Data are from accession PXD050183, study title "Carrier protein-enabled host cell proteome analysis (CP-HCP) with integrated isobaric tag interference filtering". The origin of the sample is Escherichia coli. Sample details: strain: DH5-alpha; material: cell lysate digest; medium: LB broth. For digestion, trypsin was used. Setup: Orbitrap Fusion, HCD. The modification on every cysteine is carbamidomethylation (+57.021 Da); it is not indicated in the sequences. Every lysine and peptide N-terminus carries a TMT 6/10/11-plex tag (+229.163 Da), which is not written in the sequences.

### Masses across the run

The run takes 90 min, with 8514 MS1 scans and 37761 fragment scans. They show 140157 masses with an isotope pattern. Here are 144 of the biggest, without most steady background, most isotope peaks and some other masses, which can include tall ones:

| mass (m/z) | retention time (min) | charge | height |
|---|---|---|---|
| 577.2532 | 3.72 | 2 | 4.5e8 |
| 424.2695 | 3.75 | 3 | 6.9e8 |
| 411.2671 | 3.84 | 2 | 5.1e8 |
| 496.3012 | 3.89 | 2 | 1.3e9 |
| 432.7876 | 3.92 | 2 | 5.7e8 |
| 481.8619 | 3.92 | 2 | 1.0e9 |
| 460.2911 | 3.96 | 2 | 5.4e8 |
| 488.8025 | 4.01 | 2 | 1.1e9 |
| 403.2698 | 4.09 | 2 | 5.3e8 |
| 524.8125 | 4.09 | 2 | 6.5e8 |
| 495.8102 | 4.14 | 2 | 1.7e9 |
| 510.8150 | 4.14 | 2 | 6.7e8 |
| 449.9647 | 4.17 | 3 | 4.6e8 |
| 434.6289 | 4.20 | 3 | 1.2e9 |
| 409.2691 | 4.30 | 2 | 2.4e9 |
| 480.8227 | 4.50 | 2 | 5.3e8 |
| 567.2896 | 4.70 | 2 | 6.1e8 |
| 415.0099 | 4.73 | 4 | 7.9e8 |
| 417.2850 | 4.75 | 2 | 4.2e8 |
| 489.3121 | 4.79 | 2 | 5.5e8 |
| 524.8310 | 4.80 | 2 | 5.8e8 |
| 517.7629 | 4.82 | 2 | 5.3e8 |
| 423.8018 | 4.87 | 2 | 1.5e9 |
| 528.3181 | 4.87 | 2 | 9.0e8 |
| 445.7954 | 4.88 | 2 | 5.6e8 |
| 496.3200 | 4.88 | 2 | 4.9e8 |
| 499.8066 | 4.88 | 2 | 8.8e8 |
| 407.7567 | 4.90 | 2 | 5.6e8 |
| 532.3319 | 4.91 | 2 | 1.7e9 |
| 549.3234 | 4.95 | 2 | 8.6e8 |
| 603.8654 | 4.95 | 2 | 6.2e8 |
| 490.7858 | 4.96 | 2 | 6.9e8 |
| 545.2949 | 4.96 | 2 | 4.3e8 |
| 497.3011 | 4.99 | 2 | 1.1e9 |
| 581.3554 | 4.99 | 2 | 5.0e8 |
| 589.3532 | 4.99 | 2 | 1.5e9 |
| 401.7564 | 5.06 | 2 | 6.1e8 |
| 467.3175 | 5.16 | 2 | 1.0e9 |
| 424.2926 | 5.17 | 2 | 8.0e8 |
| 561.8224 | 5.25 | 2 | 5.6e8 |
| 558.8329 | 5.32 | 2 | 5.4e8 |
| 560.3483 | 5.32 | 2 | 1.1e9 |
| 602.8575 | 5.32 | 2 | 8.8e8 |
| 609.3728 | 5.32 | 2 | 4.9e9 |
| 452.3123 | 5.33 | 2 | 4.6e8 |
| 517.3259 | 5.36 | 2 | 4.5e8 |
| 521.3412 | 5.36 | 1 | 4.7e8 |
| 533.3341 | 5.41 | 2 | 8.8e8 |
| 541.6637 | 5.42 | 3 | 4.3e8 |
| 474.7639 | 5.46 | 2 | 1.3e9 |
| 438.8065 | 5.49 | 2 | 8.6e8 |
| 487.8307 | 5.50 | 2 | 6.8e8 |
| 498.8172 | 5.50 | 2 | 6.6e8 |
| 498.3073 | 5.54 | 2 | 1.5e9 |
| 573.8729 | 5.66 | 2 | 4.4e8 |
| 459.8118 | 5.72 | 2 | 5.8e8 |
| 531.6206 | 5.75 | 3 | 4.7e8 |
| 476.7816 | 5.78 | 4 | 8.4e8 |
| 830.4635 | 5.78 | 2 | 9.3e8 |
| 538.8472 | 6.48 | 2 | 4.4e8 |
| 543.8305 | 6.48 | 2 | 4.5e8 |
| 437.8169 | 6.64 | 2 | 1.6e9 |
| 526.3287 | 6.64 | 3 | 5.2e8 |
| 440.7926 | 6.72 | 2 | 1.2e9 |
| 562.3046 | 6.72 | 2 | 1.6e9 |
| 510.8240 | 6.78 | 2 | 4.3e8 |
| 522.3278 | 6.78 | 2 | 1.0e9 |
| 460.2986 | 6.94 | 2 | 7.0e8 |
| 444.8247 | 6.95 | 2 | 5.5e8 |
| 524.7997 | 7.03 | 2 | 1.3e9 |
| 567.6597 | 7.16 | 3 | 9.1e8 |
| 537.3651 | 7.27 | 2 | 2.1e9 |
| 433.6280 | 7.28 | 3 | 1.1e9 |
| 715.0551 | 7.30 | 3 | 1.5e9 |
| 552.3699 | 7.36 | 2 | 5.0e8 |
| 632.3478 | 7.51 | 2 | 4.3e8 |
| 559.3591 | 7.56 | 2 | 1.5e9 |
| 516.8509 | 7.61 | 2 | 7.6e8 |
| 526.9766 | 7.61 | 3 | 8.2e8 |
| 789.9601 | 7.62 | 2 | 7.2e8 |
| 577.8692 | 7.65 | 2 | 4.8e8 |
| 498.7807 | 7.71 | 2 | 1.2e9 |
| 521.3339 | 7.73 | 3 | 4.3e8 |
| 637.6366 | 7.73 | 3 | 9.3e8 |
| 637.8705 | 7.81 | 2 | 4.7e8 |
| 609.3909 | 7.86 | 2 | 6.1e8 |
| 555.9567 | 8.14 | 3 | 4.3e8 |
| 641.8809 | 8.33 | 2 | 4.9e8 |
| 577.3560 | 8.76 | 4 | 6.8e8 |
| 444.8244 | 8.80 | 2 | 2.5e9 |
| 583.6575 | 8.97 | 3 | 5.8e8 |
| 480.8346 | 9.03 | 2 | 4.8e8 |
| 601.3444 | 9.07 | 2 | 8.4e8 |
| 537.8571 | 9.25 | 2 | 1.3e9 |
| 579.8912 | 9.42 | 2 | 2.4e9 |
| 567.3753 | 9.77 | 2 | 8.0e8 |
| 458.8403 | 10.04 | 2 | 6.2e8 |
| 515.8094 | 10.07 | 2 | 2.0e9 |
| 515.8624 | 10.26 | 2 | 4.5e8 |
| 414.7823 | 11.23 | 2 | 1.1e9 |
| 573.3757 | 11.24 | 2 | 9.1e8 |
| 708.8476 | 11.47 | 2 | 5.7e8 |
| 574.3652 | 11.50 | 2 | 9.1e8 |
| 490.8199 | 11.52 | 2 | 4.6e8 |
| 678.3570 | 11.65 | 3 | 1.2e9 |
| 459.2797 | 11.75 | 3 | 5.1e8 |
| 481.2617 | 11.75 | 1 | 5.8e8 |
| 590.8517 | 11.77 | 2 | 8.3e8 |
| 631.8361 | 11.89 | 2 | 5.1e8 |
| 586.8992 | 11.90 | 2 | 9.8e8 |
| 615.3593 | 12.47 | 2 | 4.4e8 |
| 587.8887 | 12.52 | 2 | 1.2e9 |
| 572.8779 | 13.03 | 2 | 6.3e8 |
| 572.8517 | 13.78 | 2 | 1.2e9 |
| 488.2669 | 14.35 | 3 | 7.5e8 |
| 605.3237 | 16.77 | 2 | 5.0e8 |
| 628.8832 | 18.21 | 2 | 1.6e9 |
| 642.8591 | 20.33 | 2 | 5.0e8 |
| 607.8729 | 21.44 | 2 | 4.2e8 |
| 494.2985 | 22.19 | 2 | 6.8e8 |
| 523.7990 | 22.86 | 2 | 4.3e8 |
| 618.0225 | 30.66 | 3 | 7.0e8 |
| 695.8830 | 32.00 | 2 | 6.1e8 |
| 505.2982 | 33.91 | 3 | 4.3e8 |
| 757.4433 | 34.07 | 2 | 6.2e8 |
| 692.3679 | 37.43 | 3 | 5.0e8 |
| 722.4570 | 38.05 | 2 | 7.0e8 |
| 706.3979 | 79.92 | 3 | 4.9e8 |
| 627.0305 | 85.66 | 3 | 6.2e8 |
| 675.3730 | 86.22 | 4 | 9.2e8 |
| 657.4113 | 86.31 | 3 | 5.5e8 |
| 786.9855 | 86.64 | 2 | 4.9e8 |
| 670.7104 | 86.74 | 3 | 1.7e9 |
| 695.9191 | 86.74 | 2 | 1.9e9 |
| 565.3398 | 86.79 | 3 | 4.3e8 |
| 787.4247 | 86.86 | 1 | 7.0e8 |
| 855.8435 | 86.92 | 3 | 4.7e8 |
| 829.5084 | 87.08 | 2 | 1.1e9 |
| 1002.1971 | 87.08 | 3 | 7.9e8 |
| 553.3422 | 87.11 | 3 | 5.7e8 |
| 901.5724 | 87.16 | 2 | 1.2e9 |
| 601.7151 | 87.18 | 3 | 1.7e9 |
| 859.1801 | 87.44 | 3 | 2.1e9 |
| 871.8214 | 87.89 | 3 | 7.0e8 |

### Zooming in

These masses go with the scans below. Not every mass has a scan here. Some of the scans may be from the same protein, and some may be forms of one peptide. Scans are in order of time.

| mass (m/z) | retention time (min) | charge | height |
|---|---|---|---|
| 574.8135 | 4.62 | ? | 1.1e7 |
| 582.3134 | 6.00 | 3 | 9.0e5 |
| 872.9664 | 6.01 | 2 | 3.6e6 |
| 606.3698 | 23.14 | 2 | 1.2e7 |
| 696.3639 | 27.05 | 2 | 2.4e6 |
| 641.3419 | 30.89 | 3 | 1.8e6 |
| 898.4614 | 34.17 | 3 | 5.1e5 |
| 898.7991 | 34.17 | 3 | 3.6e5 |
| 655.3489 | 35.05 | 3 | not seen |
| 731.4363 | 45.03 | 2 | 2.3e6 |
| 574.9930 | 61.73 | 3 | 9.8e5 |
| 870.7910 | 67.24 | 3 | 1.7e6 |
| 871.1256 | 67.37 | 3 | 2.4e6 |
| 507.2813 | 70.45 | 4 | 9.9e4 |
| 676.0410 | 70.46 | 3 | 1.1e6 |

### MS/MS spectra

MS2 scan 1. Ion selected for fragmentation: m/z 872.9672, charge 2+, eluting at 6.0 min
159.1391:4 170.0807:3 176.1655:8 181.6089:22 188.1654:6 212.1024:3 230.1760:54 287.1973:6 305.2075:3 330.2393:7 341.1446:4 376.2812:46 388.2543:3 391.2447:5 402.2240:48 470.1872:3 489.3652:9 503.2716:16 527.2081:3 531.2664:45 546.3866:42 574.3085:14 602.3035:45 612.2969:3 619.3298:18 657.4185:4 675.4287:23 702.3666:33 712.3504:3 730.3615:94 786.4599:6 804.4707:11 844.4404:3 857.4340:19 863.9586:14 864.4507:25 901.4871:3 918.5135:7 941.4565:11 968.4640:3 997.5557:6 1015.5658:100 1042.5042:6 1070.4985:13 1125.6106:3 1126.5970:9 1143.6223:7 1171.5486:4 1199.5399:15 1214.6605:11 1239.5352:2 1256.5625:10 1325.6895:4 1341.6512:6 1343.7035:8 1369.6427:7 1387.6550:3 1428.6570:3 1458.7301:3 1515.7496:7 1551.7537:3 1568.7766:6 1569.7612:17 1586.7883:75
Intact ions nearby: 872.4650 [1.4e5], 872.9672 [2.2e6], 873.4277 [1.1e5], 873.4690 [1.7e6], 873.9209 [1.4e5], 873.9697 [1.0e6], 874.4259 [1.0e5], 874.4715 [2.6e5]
Proposed sequence: GDEAQPNEEGLK
Certainty: 99%
From: 6-phospho-beta-glucosidase BglA (bglA, Q46829)
Peak assignments: 212.1024 = int. PN, 287.1973 = b1, 341.1446 = int. PNE, 376.2812 = y1, 402.2240 = b2, 470.1872 = int. PNEE, 489.3652 = y2, 503.2716 = a3, 527.2081 = int. PNEEG, 531.2664 = b3, 546.3866 = y3, 574.3085 = a4, 602.3035 = b4, 657.4185 = y4-H2O, 675.4287 = y4, 702.3666 = a5, 712.3504 = b5-H2O, 730.3615 = b5, 786.4599 = y5-H2O, 804.4707 = y5, 863.9586 = prec-H2O^2+, 864.4507 = prec-NH3^2+, 901.4871 = y6-NH3, 918.5135 = y6, 941.4565 = b7, 997.5557 = y7-H2O, 1015.5658 = y7, 1042.5042 = a8, 1070.4985 = b8, 1125.6106 = y8-H2O, 1126.5970 = y8-NH3, 1143.6223 = y8, 1171.5486 = a9, 1199.5399 = b9, 1214.6605 = y9, 1239.5352 = b10-NH3, 1256.5625 = b10, 1325.6895 = y10-H2O, 1341.6512 = a11, 1343.7035 = y10, 1369.6427 = b11, 1458.7301 = y11

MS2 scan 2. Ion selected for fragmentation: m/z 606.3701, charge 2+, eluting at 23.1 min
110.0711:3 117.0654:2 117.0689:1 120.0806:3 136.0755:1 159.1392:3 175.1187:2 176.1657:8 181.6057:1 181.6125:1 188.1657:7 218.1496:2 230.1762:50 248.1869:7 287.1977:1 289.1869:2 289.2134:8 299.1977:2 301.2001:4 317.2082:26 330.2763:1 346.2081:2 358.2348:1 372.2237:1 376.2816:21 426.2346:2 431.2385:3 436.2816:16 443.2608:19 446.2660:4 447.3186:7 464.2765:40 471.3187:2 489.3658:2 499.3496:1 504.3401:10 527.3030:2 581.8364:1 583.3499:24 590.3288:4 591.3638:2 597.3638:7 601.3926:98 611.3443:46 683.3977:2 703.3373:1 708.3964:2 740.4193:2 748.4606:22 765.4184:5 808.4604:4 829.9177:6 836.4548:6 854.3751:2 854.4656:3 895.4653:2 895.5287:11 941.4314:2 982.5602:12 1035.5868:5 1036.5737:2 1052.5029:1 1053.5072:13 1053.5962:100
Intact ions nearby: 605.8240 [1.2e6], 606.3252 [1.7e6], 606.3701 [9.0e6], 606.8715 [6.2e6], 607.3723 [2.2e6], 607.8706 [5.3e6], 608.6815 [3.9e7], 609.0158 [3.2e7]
Proposed sequence: YAFPGAK
Certainty: 30%
Also possible: YFAPGAK (10%)
Peak assignments (top candidate): 120.0806 = imm F, 136.0755 = imm Y, 301.2001 = y4^2+, 376.2816 = y1, 436.2816 = a2, 446.2660 = b2-H2O, 447.3186 = y2, 464.2765 = b2, 504.3401 = y3, 583.3499 = a3, 597.3638 = prec-H2O^2+, 601.3926 = y4, 611.3443 = b3, 708.3964 = b4, 748.4606 = y5, 765.4184 = b5, 808.4604 = a6, 836.4548 = b6

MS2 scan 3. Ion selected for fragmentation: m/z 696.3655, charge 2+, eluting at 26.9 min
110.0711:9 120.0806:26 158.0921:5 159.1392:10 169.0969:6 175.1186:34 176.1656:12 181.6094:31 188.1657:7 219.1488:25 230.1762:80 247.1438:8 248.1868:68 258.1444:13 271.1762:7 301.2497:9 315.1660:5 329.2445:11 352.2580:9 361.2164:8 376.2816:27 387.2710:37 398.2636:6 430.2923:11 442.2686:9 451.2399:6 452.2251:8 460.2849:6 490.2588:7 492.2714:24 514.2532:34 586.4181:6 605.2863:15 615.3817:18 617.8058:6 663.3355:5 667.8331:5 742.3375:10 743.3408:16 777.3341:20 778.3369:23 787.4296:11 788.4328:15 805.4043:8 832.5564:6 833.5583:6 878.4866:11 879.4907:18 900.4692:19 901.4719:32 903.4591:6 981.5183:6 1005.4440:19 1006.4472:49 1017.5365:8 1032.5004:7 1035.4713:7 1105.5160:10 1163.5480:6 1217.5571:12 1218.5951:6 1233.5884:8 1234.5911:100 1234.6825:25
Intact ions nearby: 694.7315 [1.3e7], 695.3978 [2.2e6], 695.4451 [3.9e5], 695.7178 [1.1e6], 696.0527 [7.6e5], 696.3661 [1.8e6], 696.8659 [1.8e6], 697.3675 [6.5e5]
Proposed sequence: MEDGDLDVLR
Certainty: 99%
From: 6-phospho-beta-glucosidase BglA (bglA, Q46829)
Peak assignments: 158.0921 = y1-NH3, 175.1186 = y1, 271.1762 = y2-NH3, 361.2164 = b1, 387.2710 = y3, 490.2588 = b2, 605.2863 = b3, 615.3817 = y5, 777.3341 = b5, 787.4296 = y7, 1005.4440 = b7

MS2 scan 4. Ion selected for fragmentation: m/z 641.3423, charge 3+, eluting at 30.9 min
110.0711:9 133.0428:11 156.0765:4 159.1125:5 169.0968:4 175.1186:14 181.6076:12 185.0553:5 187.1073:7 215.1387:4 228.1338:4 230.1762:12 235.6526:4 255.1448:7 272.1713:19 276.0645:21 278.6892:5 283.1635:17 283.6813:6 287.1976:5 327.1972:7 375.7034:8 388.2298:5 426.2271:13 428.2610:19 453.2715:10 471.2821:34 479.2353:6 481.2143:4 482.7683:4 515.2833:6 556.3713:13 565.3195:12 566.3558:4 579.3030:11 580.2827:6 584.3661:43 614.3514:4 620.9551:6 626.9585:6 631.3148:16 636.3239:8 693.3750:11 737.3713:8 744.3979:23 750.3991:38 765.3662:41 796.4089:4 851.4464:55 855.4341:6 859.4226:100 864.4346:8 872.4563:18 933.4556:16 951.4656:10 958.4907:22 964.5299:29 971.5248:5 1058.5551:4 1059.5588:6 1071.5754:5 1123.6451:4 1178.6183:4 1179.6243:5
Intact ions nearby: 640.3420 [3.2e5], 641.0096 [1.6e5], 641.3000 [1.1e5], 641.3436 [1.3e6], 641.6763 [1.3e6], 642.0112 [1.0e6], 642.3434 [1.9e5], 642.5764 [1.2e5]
Proposed sequence: GPSICDVLTGGAHGVPR
Certainty: 99%
From: 6-phospho-beta-glucosidase BglA (bglA, Q46829)
Peak assignments: 110.0711 = imm H, 133.0428 = imm C(cam), 175.1186 = y1, 215.1387 = int. LT, 255.1448 = y2-NH3, 272.1713 = y2, 276.0645 = int. CD, 283.1635 = y5^2+, 375.7034 = y8^2+, 426.2271 = y9^2+, 428.2610 = y4, 482.7683 = y10^2+, 565.3195 = y5, 693.3750 = y7, 750.3991 = y8, 851.4464 = y9, 859.4226 = b6, 958.4907 = b7, 964.5299 = y10, 1071.5754 = b8, 1178.6183 = y12, 1179.6243 = y12 isotope

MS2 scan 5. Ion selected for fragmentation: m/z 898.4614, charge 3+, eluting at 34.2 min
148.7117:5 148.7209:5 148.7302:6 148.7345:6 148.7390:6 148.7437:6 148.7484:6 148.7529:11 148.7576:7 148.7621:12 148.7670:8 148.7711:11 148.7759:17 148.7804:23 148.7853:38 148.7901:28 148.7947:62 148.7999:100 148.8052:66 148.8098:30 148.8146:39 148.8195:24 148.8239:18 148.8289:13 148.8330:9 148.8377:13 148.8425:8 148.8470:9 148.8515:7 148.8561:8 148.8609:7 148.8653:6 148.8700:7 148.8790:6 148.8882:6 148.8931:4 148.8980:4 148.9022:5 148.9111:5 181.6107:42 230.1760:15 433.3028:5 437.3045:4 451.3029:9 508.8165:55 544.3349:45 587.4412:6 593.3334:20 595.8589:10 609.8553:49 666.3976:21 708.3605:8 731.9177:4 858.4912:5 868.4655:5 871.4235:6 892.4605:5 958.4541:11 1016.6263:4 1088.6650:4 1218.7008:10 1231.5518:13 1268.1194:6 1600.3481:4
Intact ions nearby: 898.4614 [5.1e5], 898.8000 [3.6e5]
Proposed sequence: KQSVDAMLMTGDSYDCGK
Certainty: 99%
From: UTP--glucose-1-phosphate uridylyltransferase (galF, P0AAB7)
Peak assignments: 433.3028 = y2, 451.3029 = b4^2+, 508.8165 = b5^2+, 544.3349 = b6^2+, 587.4412 = b1, 593.3334 = y3, 609.8553 = b7^2+, 666.3976 = b8^2+, 708.3605 = y4, 731.9177 = b9^2+, 868.4655 = b12^2+, 871.4235 = y5, 892.4605 = prec-H2O^3+, 958.4541 = y6, 1016.6263 = b5, 1218.7008 = b7, 1231.5518 = y9

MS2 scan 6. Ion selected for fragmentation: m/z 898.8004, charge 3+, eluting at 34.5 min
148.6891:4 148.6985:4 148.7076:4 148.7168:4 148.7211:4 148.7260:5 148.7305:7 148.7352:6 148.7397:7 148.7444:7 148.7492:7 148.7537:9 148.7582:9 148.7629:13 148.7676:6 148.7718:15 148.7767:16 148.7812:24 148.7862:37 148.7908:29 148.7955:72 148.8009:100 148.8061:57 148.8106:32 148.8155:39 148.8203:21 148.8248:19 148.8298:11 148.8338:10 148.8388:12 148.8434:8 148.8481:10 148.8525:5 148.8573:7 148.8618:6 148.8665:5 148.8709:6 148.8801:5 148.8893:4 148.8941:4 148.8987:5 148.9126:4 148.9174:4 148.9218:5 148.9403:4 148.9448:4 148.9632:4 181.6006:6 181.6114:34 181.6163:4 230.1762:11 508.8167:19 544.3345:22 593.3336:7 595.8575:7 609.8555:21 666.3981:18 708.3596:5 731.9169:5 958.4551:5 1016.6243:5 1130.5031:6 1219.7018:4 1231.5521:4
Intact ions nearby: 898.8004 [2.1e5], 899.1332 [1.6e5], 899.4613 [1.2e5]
Proposed sequence: KQSVDAMLMTGDSYDCGK selected as M+1
Certainty: 90%
From: UTP--glucose-1-phosphate uridylyltransferase (galF, P0AAB7)
Peak assignments: 508.8167 = b5^2+, 544.3345 = b6^2+, 593.3336 = y3, 609.8555 = b7^2+, 666.3981 = b8^2+, 708.3596 = y4, 731.9169 = b9^2+, 958.4551 = y6, 1016.6243 = b5, 1130.5031 = y8, 1231.5521 = y9

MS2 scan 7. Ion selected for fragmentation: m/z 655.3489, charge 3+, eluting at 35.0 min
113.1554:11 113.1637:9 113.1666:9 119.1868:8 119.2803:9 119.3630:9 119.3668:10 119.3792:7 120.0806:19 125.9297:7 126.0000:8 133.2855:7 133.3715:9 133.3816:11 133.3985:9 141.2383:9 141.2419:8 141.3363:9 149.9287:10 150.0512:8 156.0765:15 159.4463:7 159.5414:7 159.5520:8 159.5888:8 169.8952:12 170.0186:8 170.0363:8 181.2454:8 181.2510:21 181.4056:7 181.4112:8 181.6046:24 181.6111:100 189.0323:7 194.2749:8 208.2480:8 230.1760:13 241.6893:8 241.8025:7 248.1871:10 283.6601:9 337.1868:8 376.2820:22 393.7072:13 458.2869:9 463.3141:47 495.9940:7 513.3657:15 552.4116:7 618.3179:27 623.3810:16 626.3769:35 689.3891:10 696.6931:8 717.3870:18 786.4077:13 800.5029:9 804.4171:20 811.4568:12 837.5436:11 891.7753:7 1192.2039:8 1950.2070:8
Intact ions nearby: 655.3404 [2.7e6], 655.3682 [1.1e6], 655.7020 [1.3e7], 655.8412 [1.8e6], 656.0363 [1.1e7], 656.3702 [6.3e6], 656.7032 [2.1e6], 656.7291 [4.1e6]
Proposed sequence: IDCVSFTTGQYSK
Certainty: 99%
From: 6-phospho-beta-glucosidase BglA (bglA, Q46829)
Peak assignments: 120.0806 = imm F, 376.2820 = y1, 458.2869 = b2, 463.3141 = y2, 618.3179 = b3, 626.3769 = y3, 689.3891 = a4, 717.3870 = b4, 786.4077 = b5-H2O, 804.4171 = b5, 811.4568 = y5

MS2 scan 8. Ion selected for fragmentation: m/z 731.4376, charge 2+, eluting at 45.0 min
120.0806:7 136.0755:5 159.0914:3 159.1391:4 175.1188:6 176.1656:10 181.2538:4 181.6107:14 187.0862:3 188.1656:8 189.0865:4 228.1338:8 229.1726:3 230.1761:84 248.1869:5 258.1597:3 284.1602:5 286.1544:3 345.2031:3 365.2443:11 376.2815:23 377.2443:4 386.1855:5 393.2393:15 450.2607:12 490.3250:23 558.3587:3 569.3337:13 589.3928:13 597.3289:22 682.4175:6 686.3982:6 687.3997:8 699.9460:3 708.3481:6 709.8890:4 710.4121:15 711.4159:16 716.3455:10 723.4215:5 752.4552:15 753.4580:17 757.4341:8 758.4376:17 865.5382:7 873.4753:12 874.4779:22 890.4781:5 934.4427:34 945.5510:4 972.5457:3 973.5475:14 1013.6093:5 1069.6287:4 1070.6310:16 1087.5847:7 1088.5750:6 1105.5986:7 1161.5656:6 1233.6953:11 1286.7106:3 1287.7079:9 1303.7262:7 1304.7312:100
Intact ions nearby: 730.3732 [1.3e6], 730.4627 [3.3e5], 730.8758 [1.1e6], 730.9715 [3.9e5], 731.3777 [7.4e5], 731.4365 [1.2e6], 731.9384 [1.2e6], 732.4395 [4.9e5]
Proposed sequence: YGFIYVNK
Certainty: 99%
From: 6-phospho-beta-glucosidase BglA (bglA, Q46829)
Peak assignments: 120.0806 = imm F, 136.0755 = imm Y, 365.2443 = a1, 376.2815 = y1, 393.2393 = b1, 450.2607 = b2, 490.3250 = y2, 569.3337 = a3, 589.3928 = y3, 597.3289 = b3, 682.4175 = a4, 710.4121 = b4, 752.4552 = y4, 865.5382 = y5, 873.4753 = b5, 972.5457 = b6, 1069.6287 = y7

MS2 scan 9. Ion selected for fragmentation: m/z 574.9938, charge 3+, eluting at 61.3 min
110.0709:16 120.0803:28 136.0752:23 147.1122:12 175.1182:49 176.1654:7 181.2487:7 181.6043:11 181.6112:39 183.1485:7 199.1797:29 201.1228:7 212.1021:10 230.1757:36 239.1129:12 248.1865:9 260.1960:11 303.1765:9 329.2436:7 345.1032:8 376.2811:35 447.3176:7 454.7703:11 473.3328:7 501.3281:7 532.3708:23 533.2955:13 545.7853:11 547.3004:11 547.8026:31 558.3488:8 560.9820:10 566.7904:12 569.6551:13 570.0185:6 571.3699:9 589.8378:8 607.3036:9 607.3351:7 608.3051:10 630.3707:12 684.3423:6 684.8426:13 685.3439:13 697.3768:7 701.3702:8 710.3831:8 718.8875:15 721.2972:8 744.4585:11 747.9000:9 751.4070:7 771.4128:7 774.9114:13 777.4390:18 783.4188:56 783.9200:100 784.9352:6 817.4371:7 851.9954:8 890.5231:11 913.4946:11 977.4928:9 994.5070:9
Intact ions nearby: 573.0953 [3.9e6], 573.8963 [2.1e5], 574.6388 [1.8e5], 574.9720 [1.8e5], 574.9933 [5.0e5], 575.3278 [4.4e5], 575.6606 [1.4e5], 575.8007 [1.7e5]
Proposed sequence: no peptide assigned

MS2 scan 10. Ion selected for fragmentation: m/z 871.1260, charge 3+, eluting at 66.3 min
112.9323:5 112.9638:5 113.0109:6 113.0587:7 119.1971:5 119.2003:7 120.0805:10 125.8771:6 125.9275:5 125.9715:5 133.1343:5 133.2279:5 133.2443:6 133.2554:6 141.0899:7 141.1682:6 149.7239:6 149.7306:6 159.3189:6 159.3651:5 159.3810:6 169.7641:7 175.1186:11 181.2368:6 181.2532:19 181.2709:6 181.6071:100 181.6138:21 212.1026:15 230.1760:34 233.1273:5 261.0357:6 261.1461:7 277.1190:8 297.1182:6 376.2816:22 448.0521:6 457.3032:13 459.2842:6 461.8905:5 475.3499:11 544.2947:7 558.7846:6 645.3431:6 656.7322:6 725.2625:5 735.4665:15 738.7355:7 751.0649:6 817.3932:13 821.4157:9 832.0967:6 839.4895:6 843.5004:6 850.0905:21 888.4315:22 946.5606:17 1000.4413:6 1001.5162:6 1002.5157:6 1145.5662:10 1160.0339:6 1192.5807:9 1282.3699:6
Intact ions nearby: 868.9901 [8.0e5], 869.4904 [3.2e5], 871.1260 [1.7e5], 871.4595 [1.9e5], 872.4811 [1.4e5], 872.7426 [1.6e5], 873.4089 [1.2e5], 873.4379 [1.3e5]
Proposed sequence: AEGGTGDAISGFEGSVPNPYVK selected as M+1
Certainty: 90%
From: 6-phospho-beta-glucosidase BglA (bglA, Q46829)
Peak assignments: 120.0805 = imm F, 376.2816 = y1, 459.2842 = a3, 475.3499 = y2, 544.2947 = b4, 645.3431 = b5, 735.4665 = y4, 817.3932 = b7, 888.4315 = b8, 946.5606 = y6, 1001.5162 = b9, 1002.5157 = b9 isotope, 1145.5662 = b11

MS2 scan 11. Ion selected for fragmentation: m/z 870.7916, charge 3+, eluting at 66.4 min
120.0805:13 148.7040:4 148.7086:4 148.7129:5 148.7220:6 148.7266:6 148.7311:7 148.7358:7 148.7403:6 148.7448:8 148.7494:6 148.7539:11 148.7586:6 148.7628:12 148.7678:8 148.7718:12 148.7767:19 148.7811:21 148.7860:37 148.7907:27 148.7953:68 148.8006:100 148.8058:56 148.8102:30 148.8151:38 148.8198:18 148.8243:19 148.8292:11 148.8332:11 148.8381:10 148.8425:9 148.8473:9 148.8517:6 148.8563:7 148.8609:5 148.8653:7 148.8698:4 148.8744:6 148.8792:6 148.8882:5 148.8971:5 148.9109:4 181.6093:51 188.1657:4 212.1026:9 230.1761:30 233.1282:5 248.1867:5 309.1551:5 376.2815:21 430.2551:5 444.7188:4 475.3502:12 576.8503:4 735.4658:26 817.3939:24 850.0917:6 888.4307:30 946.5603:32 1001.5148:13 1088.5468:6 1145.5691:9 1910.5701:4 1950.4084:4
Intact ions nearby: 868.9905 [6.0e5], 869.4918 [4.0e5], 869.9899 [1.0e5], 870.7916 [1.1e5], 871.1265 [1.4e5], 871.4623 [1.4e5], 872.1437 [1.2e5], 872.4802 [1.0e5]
Proposed sequence: AEGGTGDAISGFEGSVPNPYVK
Certainty: 90%
From: 6-phospho-beta-glucosidase BglA (bglA, Q46829)
Peak assignments: 120.0805 = imm F, 376.2815 = y1, 430.2551 = b2, 475.3502 = y2, 735.4658 = y4, 817.3939 = b7, 888.4307 = b8, 946.5603 = y6, 1001.5148 = b9, 1088.5468 = b10, 1145.5691 = b11

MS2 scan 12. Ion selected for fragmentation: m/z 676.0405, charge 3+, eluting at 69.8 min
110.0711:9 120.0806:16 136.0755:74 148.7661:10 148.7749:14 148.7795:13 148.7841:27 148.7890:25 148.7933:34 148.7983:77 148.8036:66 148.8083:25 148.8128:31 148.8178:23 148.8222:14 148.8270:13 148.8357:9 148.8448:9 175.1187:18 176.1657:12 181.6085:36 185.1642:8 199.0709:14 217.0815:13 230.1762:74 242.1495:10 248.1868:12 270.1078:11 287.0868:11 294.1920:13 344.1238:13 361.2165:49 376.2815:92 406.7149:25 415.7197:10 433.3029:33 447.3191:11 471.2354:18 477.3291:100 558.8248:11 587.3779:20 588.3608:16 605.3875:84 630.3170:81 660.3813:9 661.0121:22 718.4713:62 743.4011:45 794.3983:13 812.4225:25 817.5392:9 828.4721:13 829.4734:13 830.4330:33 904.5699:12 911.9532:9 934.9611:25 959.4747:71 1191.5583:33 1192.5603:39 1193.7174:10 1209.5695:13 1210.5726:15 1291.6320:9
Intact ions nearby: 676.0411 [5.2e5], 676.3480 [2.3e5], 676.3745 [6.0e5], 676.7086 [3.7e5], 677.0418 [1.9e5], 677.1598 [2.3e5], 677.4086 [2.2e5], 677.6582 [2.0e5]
Proposed sequence: MPGDLSEYSVIQTK
Certainty: 99%
From: UTP--glucose-1-phosphate uridylyltransferase (galF, P0AAB7)
Peak assignments: 136.0755 = imm Y, 199.0709 = int. SE-H2O, 217.0815 = int. SE, 242.1495 = int. IQ, 270.1078 = int. PGD, 294.1920 = y3-H2O^2+, 361.2165 = b1, 376.2815 = y1, 477.3291 = y2, 587.3779 = y3-H2O, 588.3608 = y3-NH3, 605.3875 = y3, 630.3170 = b4, 718.4713 = y4, 743.4011 = b5, 812.4225 = b6-H2O, 817.5392 = y5, 830.4330 = b6, 904.5699 = y6, 959.4747 = b7, 1191.5583 = b9-H2O, 1192.5603 = b9-H2O isotope, 1209.5695 = b9, 1210.5726 = b9 isotope

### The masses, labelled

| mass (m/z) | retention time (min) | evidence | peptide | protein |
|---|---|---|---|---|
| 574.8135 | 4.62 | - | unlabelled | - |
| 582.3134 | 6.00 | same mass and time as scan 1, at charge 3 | GDEAQPNEEGLK | bglA |
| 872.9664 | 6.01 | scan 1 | GDEAQPNEEGLK | bglA |
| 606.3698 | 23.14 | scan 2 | YAFPGAK (only a guess) | - |
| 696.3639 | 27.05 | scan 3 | MEDGDLDVLR | bglA |
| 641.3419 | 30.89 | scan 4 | GPSICDVLTGGAHGVPR | bglA |
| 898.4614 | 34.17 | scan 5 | KQSVDAMLMTGDSYDCGK | galF |
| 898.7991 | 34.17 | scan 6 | KQSVDAMLMTGDSYDCGK selected as M+1 | galF |
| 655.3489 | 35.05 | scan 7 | IDCVSFTTGQYSK | bglA |
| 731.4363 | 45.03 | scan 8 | YGFIYVNK | bglA |
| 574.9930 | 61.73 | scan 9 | unlabelled | - |
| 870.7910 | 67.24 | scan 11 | AEGGTGDAISGFEGSVPNPYVK | bglA |
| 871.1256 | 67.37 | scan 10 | AEGGTGDAISGFEGSVPNPYVK selected as M+1 | bglA |
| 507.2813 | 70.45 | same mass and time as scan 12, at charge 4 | MPGDLSEYSVIQTK | galF |
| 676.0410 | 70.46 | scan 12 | MPGDLSEYSVIQTK | galF |

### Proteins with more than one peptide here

- Scans 1, 3, 4, 7, 8, 10 and 11: 6 peptides of 6-phospho-beta-glucosidase BglA (bglA, Q46829). These scans cover residues 33-49, 101-112, 296-305, 324-345, 428-440 and 442-449 of its 479 residues.
- Scans 5, 6 and 12: 2 peptides of UTP--glucose-1-phosphate uridylyltransferase (galF, P0AAB7). These scans cover residues 167-180 and 248-265 of its 297 residues.